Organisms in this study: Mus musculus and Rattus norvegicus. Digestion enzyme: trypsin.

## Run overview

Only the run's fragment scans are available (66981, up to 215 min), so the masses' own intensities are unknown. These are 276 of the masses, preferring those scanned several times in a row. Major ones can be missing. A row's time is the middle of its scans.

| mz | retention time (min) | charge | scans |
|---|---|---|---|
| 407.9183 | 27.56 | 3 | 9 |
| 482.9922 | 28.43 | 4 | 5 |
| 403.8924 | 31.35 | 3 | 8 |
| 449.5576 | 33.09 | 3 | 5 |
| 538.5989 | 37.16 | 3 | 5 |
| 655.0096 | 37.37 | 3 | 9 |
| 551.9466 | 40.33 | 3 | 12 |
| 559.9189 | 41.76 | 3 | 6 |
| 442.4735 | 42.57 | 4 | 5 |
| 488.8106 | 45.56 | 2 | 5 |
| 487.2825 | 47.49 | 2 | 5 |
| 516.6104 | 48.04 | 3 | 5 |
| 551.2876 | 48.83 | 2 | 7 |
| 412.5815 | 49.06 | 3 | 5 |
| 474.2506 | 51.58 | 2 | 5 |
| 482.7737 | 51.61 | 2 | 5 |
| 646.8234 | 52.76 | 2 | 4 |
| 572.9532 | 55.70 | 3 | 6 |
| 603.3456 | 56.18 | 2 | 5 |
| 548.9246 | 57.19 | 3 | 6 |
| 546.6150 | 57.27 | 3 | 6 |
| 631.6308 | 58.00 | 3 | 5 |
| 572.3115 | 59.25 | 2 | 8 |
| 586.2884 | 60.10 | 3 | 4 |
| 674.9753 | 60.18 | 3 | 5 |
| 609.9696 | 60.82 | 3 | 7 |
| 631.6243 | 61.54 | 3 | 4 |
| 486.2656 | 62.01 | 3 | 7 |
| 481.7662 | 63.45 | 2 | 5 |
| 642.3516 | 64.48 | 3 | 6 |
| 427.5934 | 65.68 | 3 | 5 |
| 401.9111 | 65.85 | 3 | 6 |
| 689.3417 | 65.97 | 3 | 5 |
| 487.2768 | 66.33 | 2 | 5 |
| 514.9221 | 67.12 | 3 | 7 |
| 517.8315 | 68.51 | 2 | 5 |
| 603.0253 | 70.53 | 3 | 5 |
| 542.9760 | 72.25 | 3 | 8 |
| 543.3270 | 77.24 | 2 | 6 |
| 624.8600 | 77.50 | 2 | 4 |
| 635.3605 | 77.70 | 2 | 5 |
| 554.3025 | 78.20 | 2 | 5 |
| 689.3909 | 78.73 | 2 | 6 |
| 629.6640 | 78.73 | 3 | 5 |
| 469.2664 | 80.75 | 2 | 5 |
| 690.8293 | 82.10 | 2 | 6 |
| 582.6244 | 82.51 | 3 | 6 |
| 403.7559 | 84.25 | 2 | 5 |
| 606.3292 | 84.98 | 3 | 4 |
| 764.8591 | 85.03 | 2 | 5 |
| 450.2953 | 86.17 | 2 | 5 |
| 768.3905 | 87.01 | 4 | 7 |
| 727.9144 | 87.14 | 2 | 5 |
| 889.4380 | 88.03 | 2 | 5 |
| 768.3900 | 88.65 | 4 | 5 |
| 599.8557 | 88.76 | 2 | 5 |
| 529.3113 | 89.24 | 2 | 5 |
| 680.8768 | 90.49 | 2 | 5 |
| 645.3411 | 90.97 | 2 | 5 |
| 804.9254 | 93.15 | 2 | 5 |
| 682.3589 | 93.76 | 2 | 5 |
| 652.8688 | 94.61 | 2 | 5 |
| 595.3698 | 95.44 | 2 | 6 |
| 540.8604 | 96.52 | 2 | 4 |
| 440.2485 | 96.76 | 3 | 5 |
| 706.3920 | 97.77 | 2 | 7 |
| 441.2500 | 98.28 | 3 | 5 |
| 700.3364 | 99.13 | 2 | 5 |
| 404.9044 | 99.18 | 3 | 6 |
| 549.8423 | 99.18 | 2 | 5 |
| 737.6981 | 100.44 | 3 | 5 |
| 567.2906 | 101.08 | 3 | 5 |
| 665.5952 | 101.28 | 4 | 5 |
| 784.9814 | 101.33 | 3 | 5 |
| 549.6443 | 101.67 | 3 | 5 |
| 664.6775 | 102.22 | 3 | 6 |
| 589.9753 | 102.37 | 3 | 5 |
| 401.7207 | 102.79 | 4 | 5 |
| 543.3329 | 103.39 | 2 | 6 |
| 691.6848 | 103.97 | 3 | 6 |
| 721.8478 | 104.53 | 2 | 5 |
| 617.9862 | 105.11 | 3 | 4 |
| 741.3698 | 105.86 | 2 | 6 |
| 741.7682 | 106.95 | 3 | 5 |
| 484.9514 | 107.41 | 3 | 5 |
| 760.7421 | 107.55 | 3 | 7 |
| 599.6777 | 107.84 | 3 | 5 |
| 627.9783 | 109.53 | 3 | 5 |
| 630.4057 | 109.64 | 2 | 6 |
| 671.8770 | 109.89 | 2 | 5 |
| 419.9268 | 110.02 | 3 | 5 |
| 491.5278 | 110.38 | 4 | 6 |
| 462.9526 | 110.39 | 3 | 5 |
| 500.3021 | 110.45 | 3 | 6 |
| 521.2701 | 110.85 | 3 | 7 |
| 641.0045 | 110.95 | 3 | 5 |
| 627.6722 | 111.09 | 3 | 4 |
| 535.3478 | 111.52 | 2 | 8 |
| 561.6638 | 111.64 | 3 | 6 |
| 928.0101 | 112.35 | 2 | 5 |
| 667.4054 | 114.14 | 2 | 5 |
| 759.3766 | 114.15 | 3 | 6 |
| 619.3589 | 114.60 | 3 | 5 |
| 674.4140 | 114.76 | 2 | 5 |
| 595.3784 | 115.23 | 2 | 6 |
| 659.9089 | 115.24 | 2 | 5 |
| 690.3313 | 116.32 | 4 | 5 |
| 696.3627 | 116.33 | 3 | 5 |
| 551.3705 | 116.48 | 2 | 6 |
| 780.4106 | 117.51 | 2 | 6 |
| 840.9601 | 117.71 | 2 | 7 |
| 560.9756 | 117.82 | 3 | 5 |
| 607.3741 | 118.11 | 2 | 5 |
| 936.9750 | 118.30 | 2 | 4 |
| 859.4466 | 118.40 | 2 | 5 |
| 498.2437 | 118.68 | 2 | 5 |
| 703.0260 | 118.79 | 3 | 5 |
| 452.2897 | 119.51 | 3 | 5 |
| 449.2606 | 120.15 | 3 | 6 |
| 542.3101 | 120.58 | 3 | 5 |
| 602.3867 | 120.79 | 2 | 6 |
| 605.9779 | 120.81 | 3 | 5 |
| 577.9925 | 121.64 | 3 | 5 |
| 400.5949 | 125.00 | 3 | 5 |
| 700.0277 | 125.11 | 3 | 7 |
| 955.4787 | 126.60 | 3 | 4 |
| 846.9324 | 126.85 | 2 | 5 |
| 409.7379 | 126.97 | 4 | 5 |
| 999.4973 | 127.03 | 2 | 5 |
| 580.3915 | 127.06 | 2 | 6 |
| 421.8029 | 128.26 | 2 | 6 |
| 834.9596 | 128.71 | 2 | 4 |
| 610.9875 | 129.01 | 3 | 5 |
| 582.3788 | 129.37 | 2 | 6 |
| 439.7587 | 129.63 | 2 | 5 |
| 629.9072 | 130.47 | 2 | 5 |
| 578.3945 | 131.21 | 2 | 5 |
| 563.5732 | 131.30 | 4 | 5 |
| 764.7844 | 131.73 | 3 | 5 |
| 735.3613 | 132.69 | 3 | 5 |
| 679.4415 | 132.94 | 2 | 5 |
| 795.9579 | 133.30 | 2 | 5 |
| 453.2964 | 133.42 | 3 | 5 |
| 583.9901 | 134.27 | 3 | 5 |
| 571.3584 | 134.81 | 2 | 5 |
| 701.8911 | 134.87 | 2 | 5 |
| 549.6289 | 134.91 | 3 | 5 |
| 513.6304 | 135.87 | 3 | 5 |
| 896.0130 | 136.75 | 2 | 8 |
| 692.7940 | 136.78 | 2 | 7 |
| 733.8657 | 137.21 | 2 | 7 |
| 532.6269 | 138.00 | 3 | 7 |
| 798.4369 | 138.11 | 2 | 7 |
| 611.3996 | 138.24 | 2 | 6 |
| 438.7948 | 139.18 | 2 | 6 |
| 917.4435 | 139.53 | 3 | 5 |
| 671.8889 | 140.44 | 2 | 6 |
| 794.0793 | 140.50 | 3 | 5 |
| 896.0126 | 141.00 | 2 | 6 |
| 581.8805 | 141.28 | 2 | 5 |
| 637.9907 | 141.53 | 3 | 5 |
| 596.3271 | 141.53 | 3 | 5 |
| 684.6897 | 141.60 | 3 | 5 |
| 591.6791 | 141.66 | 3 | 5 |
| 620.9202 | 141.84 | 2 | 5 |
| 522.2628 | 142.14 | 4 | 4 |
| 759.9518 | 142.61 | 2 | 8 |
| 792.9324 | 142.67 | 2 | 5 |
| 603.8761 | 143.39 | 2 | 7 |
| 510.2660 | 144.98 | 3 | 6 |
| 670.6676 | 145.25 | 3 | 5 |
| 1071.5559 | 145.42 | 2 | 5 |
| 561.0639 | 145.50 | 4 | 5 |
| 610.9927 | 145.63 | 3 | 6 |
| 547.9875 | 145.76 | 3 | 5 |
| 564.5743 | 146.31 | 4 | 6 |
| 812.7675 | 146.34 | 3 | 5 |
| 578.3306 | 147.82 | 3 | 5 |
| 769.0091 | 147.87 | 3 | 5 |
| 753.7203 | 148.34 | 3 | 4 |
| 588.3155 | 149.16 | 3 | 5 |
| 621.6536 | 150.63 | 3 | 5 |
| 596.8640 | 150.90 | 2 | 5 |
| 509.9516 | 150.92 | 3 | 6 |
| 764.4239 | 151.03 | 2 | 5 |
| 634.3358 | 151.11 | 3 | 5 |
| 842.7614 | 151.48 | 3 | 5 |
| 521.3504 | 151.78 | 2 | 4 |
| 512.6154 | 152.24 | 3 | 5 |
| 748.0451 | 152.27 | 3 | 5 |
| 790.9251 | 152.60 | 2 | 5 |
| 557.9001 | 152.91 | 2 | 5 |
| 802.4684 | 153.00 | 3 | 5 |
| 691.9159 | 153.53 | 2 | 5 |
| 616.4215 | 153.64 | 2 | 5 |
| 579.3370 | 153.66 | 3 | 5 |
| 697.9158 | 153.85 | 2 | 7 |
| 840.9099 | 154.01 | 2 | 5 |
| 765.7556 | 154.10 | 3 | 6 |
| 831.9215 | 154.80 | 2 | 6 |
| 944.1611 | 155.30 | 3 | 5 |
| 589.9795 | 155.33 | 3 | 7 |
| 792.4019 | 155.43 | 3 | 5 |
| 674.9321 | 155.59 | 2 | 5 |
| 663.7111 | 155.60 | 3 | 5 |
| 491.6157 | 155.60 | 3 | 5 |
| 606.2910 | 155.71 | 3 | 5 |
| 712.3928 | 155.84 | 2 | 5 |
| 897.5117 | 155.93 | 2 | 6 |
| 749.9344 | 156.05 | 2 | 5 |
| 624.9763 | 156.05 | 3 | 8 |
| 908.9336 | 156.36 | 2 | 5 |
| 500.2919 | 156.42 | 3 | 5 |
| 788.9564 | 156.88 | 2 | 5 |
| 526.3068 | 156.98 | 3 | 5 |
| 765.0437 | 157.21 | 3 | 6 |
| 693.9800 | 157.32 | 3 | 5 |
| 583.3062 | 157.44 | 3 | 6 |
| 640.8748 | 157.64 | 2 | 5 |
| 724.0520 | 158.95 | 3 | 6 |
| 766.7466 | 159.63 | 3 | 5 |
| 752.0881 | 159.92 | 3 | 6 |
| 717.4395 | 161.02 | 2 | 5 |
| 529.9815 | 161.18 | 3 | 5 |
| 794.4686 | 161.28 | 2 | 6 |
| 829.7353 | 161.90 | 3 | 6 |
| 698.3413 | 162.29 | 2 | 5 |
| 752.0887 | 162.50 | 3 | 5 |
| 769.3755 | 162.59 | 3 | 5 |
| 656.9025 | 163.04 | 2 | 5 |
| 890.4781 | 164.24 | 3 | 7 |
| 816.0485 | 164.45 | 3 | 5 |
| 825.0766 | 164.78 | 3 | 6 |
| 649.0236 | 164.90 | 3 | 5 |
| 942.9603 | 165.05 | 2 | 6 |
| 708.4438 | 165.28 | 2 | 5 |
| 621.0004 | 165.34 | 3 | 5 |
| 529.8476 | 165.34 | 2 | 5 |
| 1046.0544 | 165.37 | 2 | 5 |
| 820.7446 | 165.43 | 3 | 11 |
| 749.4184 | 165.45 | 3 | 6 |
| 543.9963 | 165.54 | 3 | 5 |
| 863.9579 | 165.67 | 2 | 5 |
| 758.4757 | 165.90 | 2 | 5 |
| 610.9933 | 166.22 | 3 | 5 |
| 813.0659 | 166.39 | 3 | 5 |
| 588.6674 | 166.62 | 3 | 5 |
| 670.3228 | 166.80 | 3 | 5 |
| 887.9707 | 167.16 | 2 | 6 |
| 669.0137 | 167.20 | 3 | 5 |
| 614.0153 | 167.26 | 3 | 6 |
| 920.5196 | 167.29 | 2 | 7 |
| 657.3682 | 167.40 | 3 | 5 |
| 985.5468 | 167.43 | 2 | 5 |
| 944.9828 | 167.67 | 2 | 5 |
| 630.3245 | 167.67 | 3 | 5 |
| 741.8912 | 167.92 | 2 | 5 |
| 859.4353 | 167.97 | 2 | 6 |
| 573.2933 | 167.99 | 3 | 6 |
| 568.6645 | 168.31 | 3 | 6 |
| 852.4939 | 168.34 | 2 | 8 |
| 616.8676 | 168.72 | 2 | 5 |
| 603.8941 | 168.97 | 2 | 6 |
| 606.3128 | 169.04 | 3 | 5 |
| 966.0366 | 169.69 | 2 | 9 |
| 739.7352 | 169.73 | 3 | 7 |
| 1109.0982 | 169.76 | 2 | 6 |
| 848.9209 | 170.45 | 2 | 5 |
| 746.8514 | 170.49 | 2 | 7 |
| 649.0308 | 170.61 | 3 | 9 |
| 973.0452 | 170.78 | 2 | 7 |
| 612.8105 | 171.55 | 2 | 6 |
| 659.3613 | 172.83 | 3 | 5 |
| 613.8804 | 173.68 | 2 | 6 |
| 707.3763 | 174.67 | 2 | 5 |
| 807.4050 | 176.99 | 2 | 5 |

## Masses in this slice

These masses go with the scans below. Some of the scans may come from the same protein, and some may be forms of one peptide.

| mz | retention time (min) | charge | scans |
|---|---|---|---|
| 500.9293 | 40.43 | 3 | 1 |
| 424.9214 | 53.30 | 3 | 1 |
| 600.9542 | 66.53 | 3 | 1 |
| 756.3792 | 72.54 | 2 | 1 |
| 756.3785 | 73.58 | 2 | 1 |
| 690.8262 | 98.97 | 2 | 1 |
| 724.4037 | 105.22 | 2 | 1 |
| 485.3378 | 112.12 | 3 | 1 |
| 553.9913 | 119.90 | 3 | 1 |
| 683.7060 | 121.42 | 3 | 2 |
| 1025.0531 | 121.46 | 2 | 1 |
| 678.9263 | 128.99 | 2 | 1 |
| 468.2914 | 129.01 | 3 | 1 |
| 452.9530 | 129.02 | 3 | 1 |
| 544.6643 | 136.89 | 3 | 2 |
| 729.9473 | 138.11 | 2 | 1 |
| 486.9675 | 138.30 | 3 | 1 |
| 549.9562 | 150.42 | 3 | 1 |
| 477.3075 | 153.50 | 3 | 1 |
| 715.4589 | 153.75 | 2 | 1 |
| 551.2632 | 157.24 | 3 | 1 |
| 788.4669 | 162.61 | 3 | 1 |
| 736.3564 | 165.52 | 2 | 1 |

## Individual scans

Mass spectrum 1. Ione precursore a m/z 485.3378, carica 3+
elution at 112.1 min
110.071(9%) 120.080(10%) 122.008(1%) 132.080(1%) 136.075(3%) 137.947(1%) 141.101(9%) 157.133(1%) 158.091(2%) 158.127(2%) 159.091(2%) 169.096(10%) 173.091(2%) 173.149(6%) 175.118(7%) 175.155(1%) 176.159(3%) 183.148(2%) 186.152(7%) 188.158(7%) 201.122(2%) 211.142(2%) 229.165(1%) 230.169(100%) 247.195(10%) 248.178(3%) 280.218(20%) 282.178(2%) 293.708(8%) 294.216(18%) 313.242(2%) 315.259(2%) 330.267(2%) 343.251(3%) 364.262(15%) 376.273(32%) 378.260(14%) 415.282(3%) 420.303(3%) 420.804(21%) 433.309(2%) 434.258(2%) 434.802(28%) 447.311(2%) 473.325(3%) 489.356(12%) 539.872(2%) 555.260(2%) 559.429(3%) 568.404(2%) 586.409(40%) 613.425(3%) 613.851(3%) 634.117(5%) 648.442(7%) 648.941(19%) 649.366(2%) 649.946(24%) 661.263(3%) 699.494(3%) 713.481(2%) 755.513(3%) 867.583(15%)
Proposed peptides:
1. [TMT6plex]-K[TMT6plex]PALPLK[TMT6plex] (0.95)
Protein: CTD small phosphatase-like protein 2 (Ctdspl2, Q5XIK8, Rattus norvegicus)
Explained peaks: {"y1": 376.273, "y2": 489.356, "y3": 586.409, "y3²⁺": 293.708, "y4": 699.494, "y6": 867.583, "b1²⁺": 294.216, "b3": 755.513, "b3²⁺": 378.260, "b4²⁺": 434.802, "b6²⁺": 539.872, "a1": 559.429, "internal-PAL": 282.178, "cleaved tag": 230.169}

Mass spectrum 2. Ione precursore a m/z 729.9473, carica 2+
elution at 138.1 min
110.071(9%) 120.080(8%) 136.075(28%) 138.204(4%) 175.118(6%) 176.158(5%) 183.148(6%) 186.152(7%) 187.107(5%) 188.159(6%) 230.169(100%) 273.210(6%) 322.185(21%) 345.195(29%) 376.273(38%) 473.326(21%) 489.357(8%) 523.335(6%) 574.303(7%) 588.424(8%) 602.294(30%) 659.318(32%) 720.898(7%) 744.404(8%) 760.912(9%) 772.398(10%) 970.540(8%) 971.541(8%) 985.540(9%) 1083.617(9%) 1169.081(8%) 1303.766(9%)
Proposed peptides:
1. [TMT6plex]-DQEGIVVLK[TMT6plex] (0.99)
Protein: Intersectin-1 (Itsn1, Q9WVE9, Rattus norvegicus)
Explained peaks: {"y1": 376.273, "y2": 489.357, "y3": 588.424, "b1": 345.195, "b3": 602.294, "b4": 659.318, "b5": 772.398, "b7": 970.540, "b8": 1083.617, "a3": 574.303, "a5": 744.404, "cleaved tag": 230.169, "b7+i": 971.541}

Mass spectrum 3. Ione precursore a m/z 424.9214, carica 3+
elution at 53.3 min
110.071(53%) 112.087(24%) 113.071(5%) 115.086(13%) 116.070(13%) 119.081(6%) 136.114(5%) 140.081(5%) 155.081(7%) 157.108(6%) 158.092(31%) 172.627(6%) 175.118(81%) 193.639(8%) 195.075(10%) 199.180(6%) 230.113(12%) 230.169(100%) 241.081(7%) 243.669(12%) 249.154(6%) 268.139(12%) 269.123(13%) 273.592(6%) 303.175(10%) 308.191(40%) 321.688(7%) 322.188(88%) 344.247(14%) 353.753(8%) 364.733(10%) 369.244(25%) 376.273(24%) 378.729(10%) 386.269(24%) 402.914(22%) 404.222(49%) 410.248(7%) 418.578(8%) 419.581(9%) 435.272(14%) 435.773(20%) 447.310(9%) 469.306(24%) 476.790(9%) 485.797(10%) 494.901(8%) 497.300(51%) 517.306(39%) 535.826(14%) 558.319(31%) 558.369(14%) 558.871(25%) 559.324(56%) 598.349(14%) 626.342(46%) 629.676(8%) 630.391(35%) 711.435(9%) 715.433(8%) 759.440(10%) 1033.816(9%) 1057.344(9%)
Proposed peptides:
1. [TMT6plex]-RQELLTQR (0.99)
Protein: Intersectin-1 (Itsn1, Q9WVE9, Rattus norvegicus)
Explained peaks: {"y1": 175.118, "y2": 303.175, "y3": 404.222, "y4": 517.306, "y5": 630.391, "y6": 759.440, "b1": 386.269, "b1²⁺": 193.639, "b3²⁺": 322.188, "b4²⁺": 378.729, "b5²⁺": 435.272, "b6²⁺": 485.797, "y1-H2O": 157.108, "y1-NH3": 158.092, "b2-NH3": 497.300, "b2-NH3²⁺": 249.154, "b3-NH3": 626.342, "b6-H2O²⁺": 476.790, "internal-TQ": 230.113, "R-NH3 immonium": 112.087, "cleaved tag": 230.169}

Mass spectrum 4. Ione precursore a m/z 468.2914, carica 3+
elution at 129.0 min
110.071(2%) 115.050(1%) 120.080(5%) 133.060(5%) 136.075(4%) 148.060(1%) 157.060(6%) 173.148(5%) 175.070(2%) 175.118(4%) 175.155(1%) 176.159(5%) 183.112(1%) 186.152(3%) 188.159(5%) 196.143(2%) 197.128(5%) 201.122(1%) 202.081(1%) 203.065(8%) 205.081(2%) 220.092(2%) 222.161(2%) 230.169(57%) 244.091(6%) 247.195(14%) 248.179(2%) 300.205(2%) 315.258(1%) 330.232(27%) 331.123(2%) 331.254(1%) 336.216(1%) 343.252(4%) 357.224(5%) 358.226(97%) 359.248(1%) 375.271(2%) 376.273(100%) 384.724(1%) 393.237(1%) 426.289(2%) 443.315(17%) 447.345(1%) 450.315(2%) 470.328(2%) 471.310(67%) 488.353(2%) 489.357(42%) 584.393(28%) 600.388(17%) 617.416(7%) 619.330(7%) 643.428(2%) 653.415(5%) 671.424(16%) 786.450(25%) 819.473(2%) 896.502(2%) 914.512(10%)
Proposed peptides:
1. [TMT6plex]-QILSDQLK[TMT6plex] (0.99)
Protein: Intersectin-1 (Itsn1, Q9WVE9, Rattus norvegicus)
Explained peaks: {"y1": 376.273, "y2": 489.357, "y3": 617.416, "y5": 819.473, "b1": 358.226, "b2": 471.310, "b3": 584.393, "b4": 671.424, "b5": 786.450, "b6": 914.512, "y1-NH3": 359.248, "y3-NH3": 600.388, "b4-H2O": 653.415, "b6-H2O": 896.502, "a1": 330.232, "a2": 443.315, "a4": 643.428, "internal-SD-CO": 175.070, "internal-LS-H2O": 183.112, "internal-LS": 201.122, "internal-SD": 203.065, "internal-DQ": 244.091, "internal-SDQ": 331.123, "cleaved tag": 230.169}

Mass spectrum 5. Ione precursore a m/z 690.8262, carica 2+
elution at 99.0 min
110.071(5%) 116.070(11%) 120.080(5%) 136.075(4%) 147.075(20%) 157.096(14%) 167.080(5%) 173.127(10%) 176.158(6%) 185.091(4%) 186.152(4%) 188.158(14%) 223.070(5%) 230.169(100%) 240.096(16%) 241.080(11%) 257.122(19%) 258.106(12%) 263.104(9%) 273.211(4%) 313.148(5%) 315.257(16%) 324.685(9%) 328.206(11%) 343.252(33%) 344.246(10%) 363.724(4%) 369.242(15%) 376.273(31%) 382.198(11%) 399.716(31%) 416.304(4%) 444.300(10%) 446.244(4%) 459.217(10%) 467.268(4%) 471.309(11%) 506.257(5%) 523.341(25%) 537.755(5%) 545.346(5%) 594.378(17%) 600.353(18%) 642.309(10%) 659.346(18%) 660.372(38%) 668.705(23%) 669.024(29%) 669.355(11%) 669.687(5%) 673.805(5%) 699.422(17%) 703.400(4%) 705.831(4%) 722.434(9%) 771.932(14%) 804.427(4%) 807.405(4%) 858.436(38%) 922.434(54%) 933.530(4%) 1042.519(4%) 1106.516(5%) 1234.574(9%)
Proposed peptides:
1. [TMT6plex]-LTTDM[Oxidation]DPSQQ (0.99)
Protein: Intersectin-1 (Itsn1, Q9WVE9, Rattus norvegicus)
Explained peaks: {"y1": 147.075, "y4": 459.217, "b1": 343.252, "b2": 444.300, "b3": 545.346, "b4": 660.372, "b5": 807.405, "b6": 922.434, "b8": 1106.516, "b9": 1234.574, "y2-H2O": 257.122, "y2-NH3": 258.106, "b6-CH4SO": 858.436, "b8-CH4SO": 1042.519, "a1": 315.257, "a2": 416.304, "internal-PSQ": 313.148, "cleaved tag": 230.169}

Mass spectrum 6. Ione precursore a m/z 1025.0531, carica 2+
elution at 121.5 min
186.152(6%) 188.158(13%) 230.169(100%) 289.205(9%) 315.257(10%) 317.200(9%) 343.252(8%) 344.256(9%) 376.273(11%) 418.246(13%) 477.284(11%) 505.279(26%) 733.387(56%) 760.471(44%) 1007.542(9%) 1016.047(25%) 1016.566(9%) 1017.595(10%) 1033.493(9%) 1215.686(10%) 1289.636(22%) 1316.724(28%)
Proposed peptides:
1. [TMT6plex]-STSIDTGPTEAPSSLK[TMT6plex] (0.90)
Protein: Intersectin-1 (Itsn1, Q9WVE9, Rattus norvegicus)
Explained peaks: {"y1": 376.273, "y5": 760.471, "y11": 1316.724, "b1": 317.200, "b2": 418.246, "b3": 505.279, "b5": 733.387, "b11": 1289.636, "a1": 289.205, "a3": 477.284, "prec-H2O²⁺": 1016.047, "cleaved tag": 230.169}

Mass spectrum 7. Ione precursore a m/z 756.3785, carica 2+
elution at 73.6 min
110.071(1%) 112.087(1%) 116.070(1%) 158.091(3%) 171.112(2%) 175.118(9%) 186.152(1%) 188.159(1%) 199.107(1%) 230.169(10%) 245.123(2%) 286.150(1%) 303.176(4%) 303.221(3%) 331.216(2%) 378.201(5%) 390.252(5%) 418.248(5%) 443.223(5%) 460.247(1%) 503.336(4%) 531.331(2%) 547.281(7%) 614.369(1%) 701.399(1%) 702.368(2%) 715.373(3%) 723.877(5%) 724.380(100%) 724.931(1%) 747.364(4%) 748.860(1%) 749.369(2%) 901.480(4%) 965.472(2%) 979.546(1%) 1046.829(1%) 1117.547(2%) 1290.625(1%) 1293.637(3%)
Proposed peptides:
1. [TMT6plex]-TSLM[Oxidation]SAESPTSR (0.99)
Protein: Presenilin-2 (Psen2, O88777, Rattus norvegicus)
Explained peaks: {"y1": 175.118, "y4": 460.247, "y5": 547.281, "y7": 747.364, "b1": 331.216, "b2": 418.248, "b3": 531.331, "b7": 965.472, "y1-NH3": 158.091, "y2-NH3": 245.123, "y4-NH3": 443.223, "y11-CH4SO": 1117.547, "b4-CH4SO": 614.369, "b5-CH4SO": 701.399, "b7-CH4SO": 901.480, "a1": 303.221, "a2": 390.252, "a3": 503.336, "prec-CH4SO²⁺": 724.380, "R-NH3 immonium": 112.087, "cleaved tag": 230.169}

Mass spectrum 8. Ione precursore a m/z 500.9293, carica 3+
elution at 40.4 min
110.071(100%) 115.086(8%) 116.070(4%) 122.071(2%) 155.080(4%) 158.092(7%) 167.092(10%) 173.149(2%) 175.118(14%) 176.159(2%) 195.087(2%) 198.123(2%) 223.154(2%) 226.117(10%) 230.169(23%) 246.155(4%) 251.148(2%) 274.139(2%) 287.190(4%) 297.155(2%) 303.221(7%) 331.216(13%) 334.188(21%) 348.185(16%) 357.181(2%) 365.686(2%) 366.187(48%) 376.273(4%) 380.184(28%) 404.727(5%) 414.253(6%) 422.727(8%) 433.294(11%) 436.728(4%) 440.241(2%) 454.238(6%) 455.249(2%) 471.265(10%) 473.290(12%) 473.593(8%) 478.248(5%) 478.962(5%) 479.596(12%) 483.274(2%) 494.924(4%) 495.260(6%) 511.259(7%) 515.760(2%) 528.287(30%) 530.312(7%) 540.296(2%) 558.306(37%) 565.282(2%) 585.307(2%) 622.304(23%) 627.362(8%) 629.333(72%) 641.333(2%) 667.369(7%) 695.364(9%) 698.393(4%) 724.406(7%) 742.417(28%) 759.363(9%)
Proposed peptides:
1. [TMT6plex]-TM[Oxidation]SGHLTGPQAR (0.99)
Protein: Intersectin-1 (Itsn1, Q9WVE9, Rattus norvegicus)
Explained peaks: {"y1": 175.118, "y2": 246.155, "y4": 471.265, "y5": 528.287, "y6": 629.333, "y7": 742.417, "y8²⁺": 440.241, "b1": 331.216, "b2": 478.248, "b3": 565.282, "b4": 622.304, "b5": 759.363, "b5²⁺": 380.184, "b6²⁺": 436.728, "b8²⁺": 515.760, "y1-NH3": 158.092, "y4-NH3": 454.238, "y5-NH3": 511.259, "y7-H2O": 724.406, "b2-CH4SO": 414.253, "b4-CH4SO": 558.306, "b5-CH4SO": 695.364, "a1": 303.221, "prec-CH4SO³⁺": 479.596, "prec-H2O³⁺": 494.924, "internal-GP": 155.080, "internal-GH-CO": 167.092, "internal-GH": 195.087, "internal-PQ-CO": 198.123, "internal-HL-CO": 223.154, "internal-PQ": 226.117, "internal-HL": 251.148, "internal-PQA": 297.155, "H immonium": 110.071, "cleaved tag": 230.169, "prec-H2O³⁺+i": 495.260}

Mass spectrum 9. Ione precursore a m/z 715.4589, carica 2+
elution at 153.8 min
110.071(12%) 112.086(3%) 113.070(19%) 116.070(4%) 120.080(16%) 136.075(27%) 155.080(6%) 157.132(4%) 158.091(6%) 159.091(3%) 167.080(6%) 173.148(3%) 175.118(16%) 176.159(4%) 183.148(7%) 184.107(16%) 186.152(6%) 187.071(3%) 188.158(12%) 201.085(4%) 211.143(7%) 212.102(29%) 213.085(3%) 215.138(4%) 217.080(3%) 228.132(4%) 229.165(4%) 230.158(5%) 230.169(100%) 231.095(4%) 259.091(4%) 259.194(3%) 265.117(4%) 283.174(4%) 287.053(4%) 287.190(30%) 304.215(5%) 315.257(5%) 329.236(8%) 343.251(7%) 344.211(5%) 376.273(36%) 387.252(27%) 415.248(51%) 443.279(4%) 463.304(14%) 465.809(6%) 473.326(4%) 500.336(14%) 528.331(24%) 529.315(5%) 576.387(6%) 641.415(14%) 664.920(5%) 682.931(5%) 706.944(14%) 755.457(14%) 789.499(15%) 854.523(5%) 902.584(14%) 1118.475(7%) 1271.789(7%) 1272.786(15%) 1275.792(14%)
Proposed peptides:
1. [TMT6plex]-GQIINVLSK[TMT6plex] (0.99)
Protein: Intersectin-1 (Itsn1, Q9WVE9, Rattus norvegicus)
Explained peaks: {"y1": 376.273, "y2": 463.304, "y3": 576.387, "y5": 789.499, "y6": 902.584, "b1": 287.190, "b2": 415.248, "b3": 528.331, "b4": 641.415, "b5": 755.457, "b6": 854.523, "y6-NH3²⁺": 443.279, "a1": 259.194, "a2": 387.252, "a3": 500.336, "prec-NH3²⁺": 706.944, "cleaved tag": 230.169}

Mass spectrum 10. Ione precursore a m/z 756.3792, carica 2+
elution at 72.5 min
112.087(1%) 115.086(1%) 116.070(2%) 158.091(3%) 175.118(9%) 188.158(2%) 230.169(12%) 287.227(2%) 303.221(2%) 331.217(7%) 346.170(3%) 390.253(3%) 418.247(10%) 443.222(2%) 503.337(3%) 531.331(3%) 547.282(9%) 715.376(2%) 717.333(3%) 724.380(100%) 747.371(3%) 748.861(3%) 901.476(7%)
The same precursor as scan 7. Recurring here: scan 7's b1, b2, b3, y1 and y5.
Proposed peptides:
1. [TMT6plex]-TSLM[Oxidation]SAESPTSR (0.99)
Protein: Presenilin-2 (Psen2, O88777, Rattus norvegicus)
Explained peaks: {"y1": 175.118, "y5": 547.282, "b1": 331.217, "b2": 418.247, "b3": 531.331, "y1-NH3": 158.091, "y3-NH3": 346.170, "y4-NH3": 443.222, "b7-CH4SO": 901.476, "a1": 303.221, "a2": 390.253, "a3": 503.337, "prec-CH4SO²⁺": 724.380, "R-NH3 immonium": 112.087, "cleaved tag": 230.169}

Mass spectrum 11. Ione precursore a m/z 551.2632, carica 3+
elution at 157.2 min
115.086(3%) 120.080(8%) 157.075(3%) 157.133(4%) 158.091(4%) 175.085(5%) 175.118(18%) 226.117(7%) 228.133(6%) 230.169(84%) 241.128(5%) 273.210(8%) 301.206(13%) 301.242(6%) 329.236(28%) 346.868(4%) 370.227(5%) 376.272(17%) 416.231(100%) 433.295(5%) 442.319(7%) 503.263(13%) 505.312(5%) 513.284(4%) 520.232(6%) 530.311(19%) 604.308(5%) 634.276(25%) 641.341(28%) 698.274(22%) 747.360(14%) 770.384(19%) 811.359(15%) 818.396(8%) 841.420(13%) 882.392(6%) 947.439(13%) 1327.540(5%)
Proposed peptides:
1. [TMT6plex]-ADPQEAINC[Methylthio]LM[Oxidation]R (0.99)
Protein: Alpha-soluble NSF attachment protein (Napa, P54921, Rattus norvegicus)
Explained peaks: {"y1": 175.118, "y5": 698.274, "y6": 811.359, "y7": 882.392, "b1": 301.206, "b2": 416.231, "b3": 513.284, "b4": 641.341, "b5": 770.384, "b6": 841.420, "y1-NH3": 158.091, "y4-CH4SO": 520.232, "y5-CH4SO": 634.276, "y6-CH4SO": 747.360, "y7-CH4SO": 818.396, "y8-CH4SO": 947.439, "a1": 273.210, "internal-PQ": 226.117, "internal-IN": 228.133, "cleaved tag": 230.169}

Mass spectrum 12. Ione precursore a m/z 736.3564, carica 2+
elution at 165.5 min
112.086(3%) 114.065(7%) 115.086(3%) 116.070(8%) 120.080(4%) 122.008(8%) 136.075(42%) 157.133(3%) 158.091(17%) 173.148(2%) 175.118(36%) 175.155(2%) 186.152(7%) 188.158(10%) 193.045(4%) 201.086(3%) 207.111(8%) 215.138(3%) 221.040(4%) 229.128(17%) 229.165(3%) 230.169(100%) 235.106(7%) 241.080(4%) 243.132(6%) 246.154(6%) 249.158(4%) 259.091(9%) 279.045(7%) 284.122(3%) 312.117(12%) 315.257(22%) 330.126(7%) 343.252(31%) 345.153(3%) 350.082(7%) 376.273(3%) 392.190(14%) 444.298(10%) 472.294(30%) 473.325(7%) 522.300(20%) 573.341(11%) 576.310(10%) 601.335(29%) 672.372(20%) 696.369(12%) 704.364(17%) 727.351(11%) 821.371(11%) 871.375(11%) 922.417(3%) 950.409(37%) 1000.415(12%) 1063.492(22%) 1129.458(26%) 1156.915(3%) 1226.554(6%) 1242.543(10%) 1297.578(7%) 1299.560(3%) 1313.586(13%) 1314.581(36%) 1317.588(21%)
Proposed peptides:
1. [TMT6plex]-IEEAC[Methylthio]EIYAR (0.99)
Protein: Alpha-soluble NSF attachment protein (Napa, P54921, Rattus norvegicus)
Explained peaks: {"y1": 175.118, "y2": 246.154, "y4": 522.300, "y7": 871.375, "y8": 1000.415, "y9": 1129.458, "b1": 343.252, "b2": 472.294, "b3": 601.335, "b4": 672.372, "b5": 821.371, "b6": 950.409, "b7": 1063.492, "b8": 1226.554, "y1-NH3": 158.091, "y2-NH3": 229.128, "y3-NH3": 392.190, "a1": 315.257, "a2": 444.298, "a3": 573.341, "a6": 922.417, "prec-H2O²⁺": 727.351, "internal-AC[Methylthio]-CO": 193.045, "internal-EA": 201.086, "internal-YA-CO": 207.111, "internal-EI-CO": 215.138, "internal-AC[Methylthio]": 221.040, "internal-YA": 235.106, "internal-EE-H2O": 241.080, "internal-EI": 243.132, "internal-EE": 259.091, "internal-C[Methylthio]E": 279.045, "internal-EEA-H2O": 312.117, "internal-EEA": 330.126, "internal-EAC[Methylthio]": 350.082, "R-NH3 immonium": 112.086, "Y immonium": 136.075, "cleaved tag": 230.169}

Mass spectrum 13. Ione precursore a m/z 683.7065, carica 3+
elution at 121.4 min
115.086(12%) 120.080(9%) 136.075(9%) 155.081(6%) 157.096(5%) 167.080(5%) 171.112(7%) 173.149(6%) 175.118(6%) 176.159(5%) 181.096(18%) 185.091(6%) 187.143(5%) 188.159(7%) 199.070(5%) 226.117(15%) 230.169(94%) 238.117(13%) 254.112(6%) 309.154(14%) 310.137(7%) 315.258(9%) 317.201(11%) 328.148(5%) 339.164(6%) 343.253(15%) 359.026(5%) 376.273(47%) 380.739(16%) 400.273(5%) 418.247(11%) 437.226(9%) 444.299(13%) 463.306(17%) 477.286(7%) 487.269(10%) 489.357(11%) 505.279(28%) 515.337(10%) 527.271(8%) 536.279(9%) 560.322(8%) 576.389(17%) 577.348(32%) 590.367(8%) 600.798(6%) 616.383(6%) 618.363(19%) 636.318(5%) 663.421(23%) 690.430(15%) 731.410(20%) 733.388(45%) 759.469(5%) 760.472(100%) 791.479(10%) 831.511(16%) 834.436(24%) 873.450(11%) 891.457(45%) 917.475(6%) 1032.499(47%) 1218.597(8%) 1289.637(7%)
The same neutral mass as scan 6, at another charge and at about the same time. The peaks in common include that scan's b1, b2, b3, b5, b11, y1 and y5.
Proposed peptides:
1. [TMT6plex]-STSIDTGPTEAPSSLK[TMT6plex] (0.99)
Protein: Intersectin-1 (Itsn1, Q9WVE9, Rattus norvegicus)
Explained peaks: {"y1": 376.273, "y2": 489.357, "y3": 576.389, "y4": 663.421, "y5": 760.472, "y5²⁺": 380.739, "y6": 831.511, "b1": 317.201, "b2": 418.247, "b3": 505.279, "b4": 618.363, "b5": 733.388, "b6": 834.436, "b7": 891.457, "b10": 1218.597, "b11": 1289.637, "b3-H2O": 487.269, "b7-H2O": 873.450, "a3": 477.286, "a4": 590.367, "internal-GP": 155.081, "internal-PS-CO": 157.096, "internal-PS-H2O": 167.080, "internal-PS": 185.091, "internal-PTE-H2O": 310.137, "internal-PTE": 328.148, "cleaved tag": 230.169}

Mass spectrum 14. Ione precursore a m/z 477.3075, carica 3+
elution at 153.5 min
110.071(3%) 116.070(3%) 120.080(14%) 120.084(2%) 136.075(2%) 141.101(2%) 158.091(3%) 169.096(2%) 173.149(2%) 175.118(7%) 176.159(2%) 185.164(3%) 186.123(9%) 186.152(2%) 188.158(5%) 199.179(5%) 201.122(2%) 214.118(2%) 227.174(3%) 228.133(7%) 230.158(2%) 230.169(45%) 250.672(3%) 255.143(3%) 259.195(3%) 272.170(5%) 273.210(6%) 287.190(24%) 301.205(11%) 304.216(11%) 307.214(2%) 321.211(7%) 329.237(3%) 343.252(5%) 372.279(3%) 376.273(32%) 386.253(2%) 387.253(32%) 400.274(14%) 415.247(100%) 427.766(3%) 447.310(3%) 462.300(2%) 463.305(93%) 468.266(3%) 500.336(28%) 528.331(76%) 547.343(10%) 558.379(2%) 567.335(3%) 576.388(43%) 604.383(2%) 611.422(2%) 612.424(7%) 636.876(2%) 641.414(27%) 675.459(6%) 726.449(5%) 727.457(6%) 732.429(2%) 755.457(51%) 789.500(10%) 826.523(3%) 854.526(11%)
Same neutral mass as scan 9, in a different charge state and at about the same time. The peaks in common include that scan's b3, b4, b5, b6, y1, y2, y3 and y5.
Proposed peptides:
1. [TMT6plex]-GQIINVLSK[TMT6plex] (0.99)
Protein: Intersectin-1 (Itsn1, Q9WVE9, Rattus norvegicus)
Explained peaks: {"y1": 376.273, "y2": 463.305, "y3": 576.388, "y4": 675.459, "y5": 789.500, "b1": 287.190, "b2": 415.247, "b3": 528.331, "b4": 641.414, "b5": 755.457, "b6": 854.526, "y3-H2O": 558.379, "a1": 259.195, "a2": 387.253, "a3": 500.336, "a5": 727.457, "internal-NV-CO": 186.123, "internal-II-CO": 199.179, "internal-LS": 201.122, "internal-NV": 214.118, "internal-II": 227.174, "internal-IN": 228.133, "cleaved tag": 230.169}

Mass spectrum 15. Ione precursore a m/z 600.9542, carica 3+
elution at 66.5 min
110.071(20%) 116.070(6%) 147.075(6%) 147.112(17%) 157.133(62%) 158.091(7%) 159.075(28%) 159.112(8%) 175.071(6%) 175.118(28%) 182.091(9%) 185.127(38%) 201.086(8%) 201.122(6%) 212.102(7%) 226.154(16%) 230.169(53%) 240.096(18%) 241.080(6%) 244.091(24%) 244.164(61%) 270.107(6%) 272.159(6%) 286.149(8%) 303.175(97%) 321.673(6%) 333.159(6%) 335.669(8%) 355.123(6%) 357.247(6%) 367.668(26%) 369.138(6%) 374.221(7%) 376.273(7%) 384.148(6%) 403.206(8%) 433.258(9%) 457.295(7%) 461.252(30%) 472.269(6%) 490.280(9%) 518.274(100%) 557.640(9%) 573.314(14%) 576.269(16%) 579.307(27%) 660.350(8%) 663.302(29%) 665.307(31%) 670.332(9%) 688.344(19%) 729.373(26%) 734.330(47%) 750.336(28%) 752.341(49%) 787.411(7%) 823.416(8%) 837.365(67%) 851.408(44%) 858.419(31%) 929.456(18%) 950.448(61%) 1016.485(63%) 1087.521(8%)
Proposed peptides:
1. [TMT6plex]-SGSGM[Oxidation]SVISSSSADQR (0.99)
Protein: Intersectin-1 (Itsn1, Q9WVE9, Rattus norvegicus)
Explained peaks: {"y1": 175.118, "y2": 303.175, "y5": 576.269, "y6": 663.302, "y7": 750.336, "y8": 837.365, "y9": 950.448, "b2": 374.221, "b3": 461.252, "b4": 518.274, "b5": 665.307, "b6": 752.341, "b7": 851.408, "y1-NH3": 158.091, "y2-NH3": 286.149, "b6-CH4SO": 688.344, "b6-H2O": 734.330, "b7-CH4SO": 787.411, "a3": 433.258, "a4": 490.280, "a7": 823.416, "internal-SS-CO": 147.075, "internal-SA": 159.075, "internal-SS": 175.071, "internal-IS": 201.122, "internal-DQ": 244.091, "cleaved tag": 230.169}

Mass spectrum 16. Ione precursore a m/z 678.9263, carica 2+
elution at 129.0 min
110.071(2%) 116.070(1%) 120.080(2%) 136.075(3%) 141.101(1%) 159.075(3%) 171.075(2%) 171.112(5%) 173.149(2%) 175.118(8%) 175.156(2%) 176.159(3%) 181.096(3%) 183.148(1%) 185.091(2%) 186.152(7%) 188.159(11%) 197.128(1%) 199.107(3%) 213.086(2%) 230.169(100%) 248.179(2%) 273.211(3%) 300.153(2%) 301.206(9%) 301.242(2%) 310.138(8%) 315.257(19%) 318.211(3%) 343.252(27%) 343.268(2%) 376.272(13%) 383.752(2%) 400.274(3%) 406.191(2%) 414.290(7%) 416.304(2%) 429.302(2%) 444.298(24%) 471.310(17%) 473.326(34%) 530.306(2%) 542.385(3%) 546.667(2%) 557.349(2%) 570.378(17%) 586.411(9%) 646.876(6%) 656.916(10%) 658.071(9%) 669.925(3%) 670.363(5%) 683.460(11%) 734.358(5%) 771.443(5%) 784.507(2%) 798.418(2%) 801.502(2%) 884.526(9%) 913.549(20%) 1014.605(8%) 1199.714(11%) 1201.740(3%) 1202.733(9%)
Proposed peptides:
1. [TMT6plex]-ITPTELPK[TMT6plex] (0.95)
Protein: Intersectin-1 (Itsn1, Q9WVE9, Rattus norvegicus)
Explained peaks: {"y1": 376.272, "y2": 473.326, "y3": 586.411, "y6": 913.549, "y7": 1014.605, "b1": 343.252, "b2": 444.298, "b5": 771.443, "b6": 884.526, "a1": 315.257, "a2": 416.304, "prec-H2O²⁺": 669.925, "internal-TPT": 300.153, "cleaved tag": 230.169}
Probably mixed in: [TMT6plex]-AIGVLTSGGDAQGM[Oxidation]NAAVR (3+, m/z 678.36): y1 175.118, b2 414.290, b3 471.310, b4 570.378, b5 683.460, y7 734.358, b6 784.507

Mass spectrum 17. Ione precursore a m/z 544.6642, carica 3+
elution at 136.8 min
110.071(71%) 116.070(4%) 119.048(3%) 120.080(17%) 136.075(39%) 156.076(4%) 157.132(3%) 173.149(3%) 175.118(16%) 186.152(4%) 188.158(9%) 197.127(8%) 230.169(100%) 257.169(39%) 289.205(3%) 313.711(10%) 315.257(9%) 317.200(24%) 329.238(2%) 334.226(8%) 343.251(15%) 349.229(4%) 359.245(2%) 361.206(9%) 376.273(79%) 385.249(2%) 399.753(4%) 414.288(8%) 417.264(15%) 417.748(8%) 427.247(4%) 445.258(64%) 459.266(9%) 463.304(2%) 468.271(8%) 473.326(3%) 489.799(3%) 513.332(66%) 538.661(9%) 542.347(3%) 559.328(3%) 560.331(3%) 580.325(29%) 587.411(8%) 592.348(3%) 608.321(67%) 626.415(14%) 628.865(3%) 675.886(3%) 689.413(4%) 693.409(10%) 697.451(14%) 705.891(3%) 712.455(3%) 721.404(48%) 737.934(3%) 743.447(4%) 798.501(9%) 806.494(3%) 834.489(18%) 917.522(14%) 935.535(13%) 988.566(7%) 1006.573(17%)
Proposed peptides:
1. [TMT6plex]-SQYLLTAIHK[TMT6plex] (0.99)
Protein: Secreted frizzled-related protein 1 (Sfrp1, Q9R168, Rattus norvegicus)
Explained peaks: {"y1": 376.273, "y2": 513.332, "y2²⁺": 257.169, "y3": 626.415, "y3²⁺": 313.711, "y4": 697.451, "y4²⁺": 349.229, "y5": 798.501, "y5²⁺": 399.753, "b1": 317.200, "b2": 445.258, "b3": 608.321, "b4": 721.404, "b5": 834.489, "b6": 935.535, "b7": 1006.573, "b9²⁺": 628.865, "y1-NH3": 359.245, "b2-H2O": 427.247, "b6-H2O": 917.522, "b7-H2O": 988.566, "a1": 289.205, "a2": 417.264, "a3": 580.325, "a4": 693.409, "a5": 806.494, "prec-H2O³⁺": 538.661, "H immonium": 110.071, "Y immonium": 136.075, "cleaved tag": 230.169}

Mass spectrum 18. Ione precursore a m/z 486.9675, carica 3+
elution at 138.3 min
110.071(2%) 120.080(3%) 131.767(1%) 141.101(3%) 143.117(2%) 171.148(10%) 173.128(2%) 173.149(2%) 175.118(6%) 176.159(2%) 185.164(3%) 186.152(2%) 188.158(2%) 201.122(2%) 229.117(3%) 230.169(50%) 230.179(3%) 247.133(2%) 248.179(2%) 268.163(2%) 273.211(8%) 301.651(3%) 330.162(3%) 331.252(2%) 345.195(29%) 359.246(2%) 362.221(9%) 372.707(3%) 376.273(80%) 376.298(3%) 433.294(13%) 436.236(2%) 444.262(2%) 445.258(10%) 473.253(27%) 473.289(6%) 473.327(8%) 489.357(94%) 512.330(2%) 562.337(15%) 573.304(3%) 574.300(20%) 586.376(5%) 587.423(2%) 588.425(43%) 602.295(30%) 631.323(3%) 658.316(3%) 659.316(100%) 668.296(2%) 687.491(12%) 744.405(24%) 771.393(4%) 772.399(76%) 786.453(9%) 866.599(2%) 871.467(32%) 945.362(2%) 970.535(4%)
Same neutral mass as scan 2, at another charge and at about the same time. Recurring here: scan 2's b1, b3, b4, b5, b7, y1, y2 and y3.
Proposed peptides:
1. [TMT6plex]-DQEGIVVLK[TMT6plex] (0.99)
Protein: Intersectin-1 (Itsn1, Q9WVE9, Rattus norvegicus)
Explained peaks: {"y1": 376.273, "y2": 489.357, "y3": 588.425, "y4": 687.491, "b1": 345.195, "b2": 473.253, "b3": 602.295, "b4": 659.316, "b5": 772.399, "b6": 871.467, "b7": 970.535, "y1-NH3": 359.246, "a2": 445.258, "a3": 574.300, "a4": 631.323, "a5": 744.405, "cleaved tag": 230.169}

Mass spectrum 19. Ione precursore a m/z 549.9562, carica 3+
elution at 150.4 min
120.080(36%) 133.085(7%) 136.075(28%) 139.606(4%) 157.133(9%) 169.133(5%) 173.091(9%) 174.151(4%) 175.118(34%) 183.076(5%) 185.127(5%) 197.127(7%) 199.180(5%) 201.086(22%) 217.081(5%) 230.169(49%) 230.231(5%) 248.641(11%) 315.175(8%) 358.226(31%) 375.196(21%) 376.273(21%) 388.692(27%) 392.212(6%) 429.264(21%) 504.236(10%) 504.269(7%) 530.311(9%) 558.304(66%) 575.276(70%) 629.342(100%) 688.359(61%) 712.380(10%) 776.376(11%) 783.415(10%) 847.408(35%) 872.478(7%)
Proposed peptides:
1. [TMT6plex]-QAEAM[Oxidation]ALLAEAER (0.99)
Protein: Alpha-soluble NSF attachment protein (Napa, P54921, Rattus norvegicus)
Explained peaks: {"y1": 175.118, "y3": 375.196, "y4": 504.236, "y5": 575.276, "y6": 688.359, "y8": 872.478, "b1": 358.226, "b2": 429.264, "b3": 558.304, "b4": 629.342, "b5": 776.376, "b6": 847.408, "b5-CH4SO": 712.380, "b6-CH4SO": 783.415, "a3": 530.311, "internal-AL-CO": 157.133, "internal-AE-CO": 173.091, "internal-AE-H2O": 183.076, "internal-AL": 185.127, "internal-AE": 201.086, "cleaved tag": 230.169}

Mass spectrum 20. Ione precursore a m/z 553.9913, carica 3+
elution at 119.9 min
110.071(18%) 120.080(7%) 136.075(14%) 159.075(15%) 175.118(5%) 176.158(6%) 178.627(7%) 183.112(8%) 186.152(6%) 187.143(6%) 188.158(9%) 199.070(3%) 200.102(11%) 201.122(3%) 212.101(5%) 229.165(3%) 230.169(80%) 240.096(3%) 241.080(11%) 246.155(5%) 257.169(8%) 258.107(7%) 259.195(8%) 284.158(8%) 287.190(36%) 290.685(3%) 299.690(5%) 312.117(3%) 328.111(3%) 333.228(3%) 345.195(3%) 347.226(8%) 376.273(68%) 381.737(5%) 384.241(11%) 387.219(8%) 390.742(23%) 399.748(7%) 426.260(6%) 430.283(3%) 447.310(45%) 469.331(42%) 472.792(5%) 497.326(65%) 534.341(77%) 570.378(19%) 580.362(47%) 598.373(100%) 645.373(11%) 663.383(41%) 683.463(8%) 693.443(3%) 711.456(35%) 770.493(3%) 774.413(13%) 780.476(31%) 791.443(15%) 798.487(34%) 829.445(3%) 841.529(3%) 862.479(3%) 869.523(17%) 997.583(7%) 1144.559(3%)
Proposed peptides:
1. [TMT6plex]-GPLTISAQESAK[TMT6plex] (0.99)
Protein: Intersectin-1 (Itsn1, Q9WVE9, Rattus norvegicus)
Explained peaks: {"y1": 376.273, "y2": 447.310, "y3": 534.341, "y4": 663.383, "y5": 791.443, "y6": 862.479, "b1": 287.190, "b2": 384.241, "b3": 497.326, "b4": 598.373, "b5": 711.456, "b6": 798.487, "b7": 869.523, "b8": 997.583, "y2-NH3": 430.283, "y4-H2O": 645.373, "y5-NH3": 774.413, "y5-H2O²⁺": 387.219, "b4-H2O": 580.362, "b5-H2O": 693.443, "b6-H2O": 780.476, "a1": 259.195, "a3": 469.331, "a4": 570.378, "a5": 683.463, "a6": 770.493, "a7": 841.529, "internal-SA": 159.075, "internal-IS-H2O": 183.112, "internal-AQ": 200.102, "internal-IS": 201.122, "internal-QE-H2O": 240.096, "internal-QE": 258.107, "cleaved tag": 230.169}

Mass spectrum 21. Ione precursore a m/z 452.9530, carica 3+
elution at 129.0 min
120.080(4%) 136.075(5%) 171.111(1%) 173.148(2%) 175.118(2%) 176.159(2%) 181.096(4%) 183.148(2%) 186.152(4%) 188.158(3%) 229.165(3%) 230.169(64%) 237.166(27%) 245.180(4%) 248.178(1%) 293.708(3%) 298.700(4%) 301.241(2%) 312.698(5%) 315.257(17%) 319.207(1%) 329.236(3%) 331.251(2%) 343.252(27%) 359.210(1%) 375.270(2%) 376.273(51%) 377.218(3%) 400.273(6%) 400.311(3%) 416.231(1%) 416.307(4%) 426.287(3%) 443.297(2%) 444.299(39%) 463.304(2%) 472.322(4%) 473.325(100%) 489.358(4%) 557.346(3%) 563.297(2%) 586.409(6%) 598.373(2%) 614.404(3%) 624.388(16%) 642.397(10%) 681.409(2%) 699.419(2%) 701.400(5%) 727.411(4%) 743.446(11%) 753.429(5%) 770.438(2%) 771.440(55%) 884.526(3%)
The same neutral mass as scan 16, in a different charge state and at about the same time. The peaks in common include that scan's b1, b2, b5, b6, y1, y2 and y3.
Proposed peptides:
1. [TMT6plex]-ITPTELPK[TMT6plex] (0.98)
Protein: Intersectin-1 (Itsn1, Q9WVE9, Rattus norvegicus)
Explained peaks: {"y1": 376.273, "y2": 473.325, "y2²⁺": 237.166, "y3": 586.409, "y3²⁺": 293.708, "b1": 343.252, "b2": 444.299, "b4": 642.397, "b5": 771.440, "b6": 884.526, "b2-H2O": 426.287, "b4-H2O": 624.388, "b5-H2O": 753.429, "a1": 315.257, "a2": 416.307, "a4": 614.404, "a5": 743.446, "cleaved tag": 230.169}

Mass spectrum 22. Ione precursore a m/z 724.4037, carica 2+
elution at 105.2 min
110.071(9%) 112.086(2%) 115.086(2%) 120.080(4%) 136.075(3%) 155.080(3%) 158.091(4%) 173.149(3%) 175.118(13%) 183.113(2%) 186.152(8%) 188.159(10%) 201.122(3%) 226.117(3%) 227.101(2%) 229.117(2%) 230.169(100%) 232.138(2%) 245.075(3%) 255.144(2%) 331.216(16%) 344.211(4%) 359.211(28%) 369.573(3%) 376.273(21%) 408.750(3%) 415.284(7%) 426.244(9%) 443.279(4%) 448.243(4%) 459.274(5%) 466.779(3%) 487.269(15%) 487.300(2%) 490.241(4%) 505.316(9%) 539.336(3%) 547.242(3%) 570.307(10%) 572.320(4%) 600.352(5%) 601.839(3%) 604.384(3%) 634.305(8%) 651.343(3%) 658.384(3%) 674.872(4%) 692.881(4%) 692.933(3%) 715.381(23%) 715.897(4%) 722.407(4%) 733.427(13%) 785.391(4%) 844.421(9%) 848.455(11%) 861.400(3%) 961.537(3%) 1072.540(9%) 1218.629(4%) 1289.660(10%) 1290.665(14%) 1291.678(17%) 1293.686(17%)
Proposed peptides:
1. [TMT6plex]-EQLDEVEK[TMT6plex] (0.99)
Protein: Intersectin-1 (Itsn1, Q9WVE9, Rattus norvegicus)
Explained peaks: {"y1": 376.273, "y2": 505.316, "y3": 604.384, "y4": 733.427, "y5": 848.455, "y6": 961.537, "b1": 359.211, "b2": 487.269, "b3": 600.352, "b4": 715.381, "b5": 844.421, "b7": 1072.540, "y2-H2O": 487.300, "a1": 331.216, "a2": 459.274, "prec-NH3²⁺": 715.897, "cleaved tag": 230.169}

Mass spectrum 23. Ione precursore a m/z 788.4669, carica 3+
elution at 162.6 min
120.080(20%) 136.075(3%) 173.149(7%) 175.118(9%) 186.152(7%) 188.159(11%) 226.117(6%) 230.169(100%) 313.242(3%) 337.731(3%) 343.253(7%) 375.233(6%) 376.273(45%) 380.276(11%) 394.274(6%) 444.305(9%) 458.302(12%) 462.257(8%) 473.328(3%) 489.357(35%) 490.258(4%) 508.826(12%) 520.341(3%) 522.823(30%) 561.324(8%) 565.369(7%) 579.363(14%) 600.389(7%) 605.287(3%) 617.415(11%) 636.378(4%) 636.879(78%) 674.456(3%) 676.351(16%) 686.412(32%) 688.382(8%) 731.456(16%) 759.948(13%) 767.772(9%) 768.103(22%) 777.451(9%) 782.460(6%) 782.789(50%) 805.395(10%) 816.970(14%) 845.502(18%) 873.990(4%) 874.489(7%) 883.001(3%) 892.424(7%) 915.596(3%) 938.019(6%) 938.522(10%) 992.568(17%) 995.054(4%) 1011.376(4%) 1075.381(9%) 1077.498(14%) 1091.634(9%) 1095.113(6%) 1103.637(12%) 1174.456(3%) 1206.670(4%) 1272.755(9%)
Proposed peptides:
1. [TMT6plex]-SK[TMT6plex]LQEIDVFNNQLK[TMT6plex] (0.99)
Protein: Intersectin-1 (Itsn1, Q9WVE9, Rattus norvegicus)
Explained peaks: {"y1": 376.273, "y2": 489.357, "y3": 617.415, "y4": 731.456, "y5": 845.502, "y6": 992.568, "y7": 1091.634, "y8": 1206.670, "b2": 674.456, "b2²⁺": 337.731, "b3²⁺": 394.274, "b4": 915.596, "b4²⁺": 458.302, "b5²⁺": 522.823, "b6²⁺": 579.363, "b7": 1272.755, "b7²⁺": 636.879, "b8²⁺": 686.412, "b9²⁺": 759.948, "b10²⁺": 816.970, "b11²⁺": 873.990, "b12²⁺": 938.019, "y3-NH3": 600.389, "prec-H2O³⁺": 782.460, "prec-NH3³⁺": 782.789, "F immonium": 120.080, "cleaved tag": 230.169, "b11²⁺+i": 874.489, "b12²⁺+i": 938.522}

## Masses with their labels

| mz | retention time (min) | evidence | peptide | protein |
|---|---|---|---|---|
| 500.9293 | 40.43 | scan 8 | [TMT6plex]-TM[Oxidation]SGHLTGPQAR | Itsn1 |
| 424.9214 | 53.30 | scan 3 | [TMT6plex]-RQELLTQR | Itsn1 |
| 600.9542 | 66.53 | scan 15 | [TMT6plex]-SGSGM[Oxidation]SVISSSSADQR | Itsn1 |
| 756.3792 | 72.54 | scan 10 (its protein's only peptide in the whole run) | [TMT6plex]-TSLM[Oxidation]SAESPTSR | Psen2 (rests on one peptide) |
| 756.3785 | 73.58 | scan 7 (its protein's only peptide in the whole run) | [TMT6plex]-TSLM[Oxidation]SAESPTSR | Psen2 (rests on one peptide) |
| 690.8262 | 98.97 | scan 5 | [TMT6plex]-LTTDM[Oxidation]DPSQQ | Itsn1 |
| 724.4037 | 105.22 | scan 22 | [TMT6plex]-EQLDEVEK[TMT6plex] | Itsn1 |
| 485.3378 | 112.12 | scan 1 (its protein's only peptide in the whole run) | [TMT6plex]-K[TMT6plex]PALPLK[TMT6plex] | Ctdspl2 (rests on one peptide) |
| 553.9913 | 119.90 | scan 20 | [TMT6plex]-GPLTISAQESAK[TMT6plex] | Itsn1 |
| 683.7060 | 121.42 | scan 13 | [TMT6plex]-STSIDTGPTEAPSSLK[TMT6plex] | Itsn1 |
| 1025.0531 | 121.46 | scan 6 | [TMT6plex]-STSIDTGPTEAPSSLK[TMT6plex] | Itsn1 |
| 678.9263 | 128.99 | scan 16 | [TMT6plex]-ITPTELPK[TMT6plex] | Itsn1 |
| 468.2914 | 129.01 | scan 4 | [TMT6plex]-QILSDQLK[TMT6plex] | Itsn1 |
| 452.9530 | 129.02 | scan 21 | [TMT6plex]-ITPTELPK[TMT6plex] | Itsn1 |
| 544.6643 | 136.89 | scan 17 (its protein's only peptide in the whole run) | [TMT6plex]-SQYLLTAIHK[TMT6plex] | Sfrp1 (rests on one peptide) |
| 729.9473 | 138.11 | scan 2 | [TMT6plex]-DQEGIVVLK[TMT6plex] | Itsn1 |
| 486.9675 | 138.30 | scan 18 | [TMT6plex]-DQEGIVVLK[TMT6plex] | Itsn1 |
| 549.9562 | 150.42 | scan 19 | [TMT6plex]-QAEAM[Oxidation]ALLAEAER | Napa |
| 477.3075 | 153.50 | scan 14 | [TMT6plex]-GQIINVLSK[TMT6plex] | Itsn1 |
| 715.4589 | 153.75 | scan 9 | [TMT6plex]-GQIINVLSK[TMT6plex] | Itsn1 |
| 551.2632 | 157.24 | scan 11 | [TMT6plex]-ADPQEAINC[Methylthio]LM[Oxidation]R | Napa |
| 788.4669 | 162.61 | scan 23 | [TMT6plex]-SK[TMT6plex]LQEIDVFNNQLK[TMT6plex] | Itsn1 |
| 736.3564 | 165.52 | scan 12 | [TMT6plex]-IEEAC[Methylthio]EIYAR | Napa |

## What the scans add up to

- Scans 2, 3, 4, 5, 6, 8, 9, 13, 14, 15, 16, 18, 20, 21, 22 and 23: 12 peptides of Intersectin-1 (Itsn1, Q9WVE9, Rattus norvegicus). These scans cover residues 235-246, 313-328, 453-460, 463-471, 545-552, 583-590, 594-607, 727-738, 968-983, 1135-1142, 1171-1179 and 1203-1212 of its 1713 residues.
- Scans 11, 12 and 19: 3 peptides of Alpha-soluble NSF attachment protein (Napa, P54921, Rattus norvegicus). These scans cover residues 7-19, 38-47 and 95-106 of its 295 residues.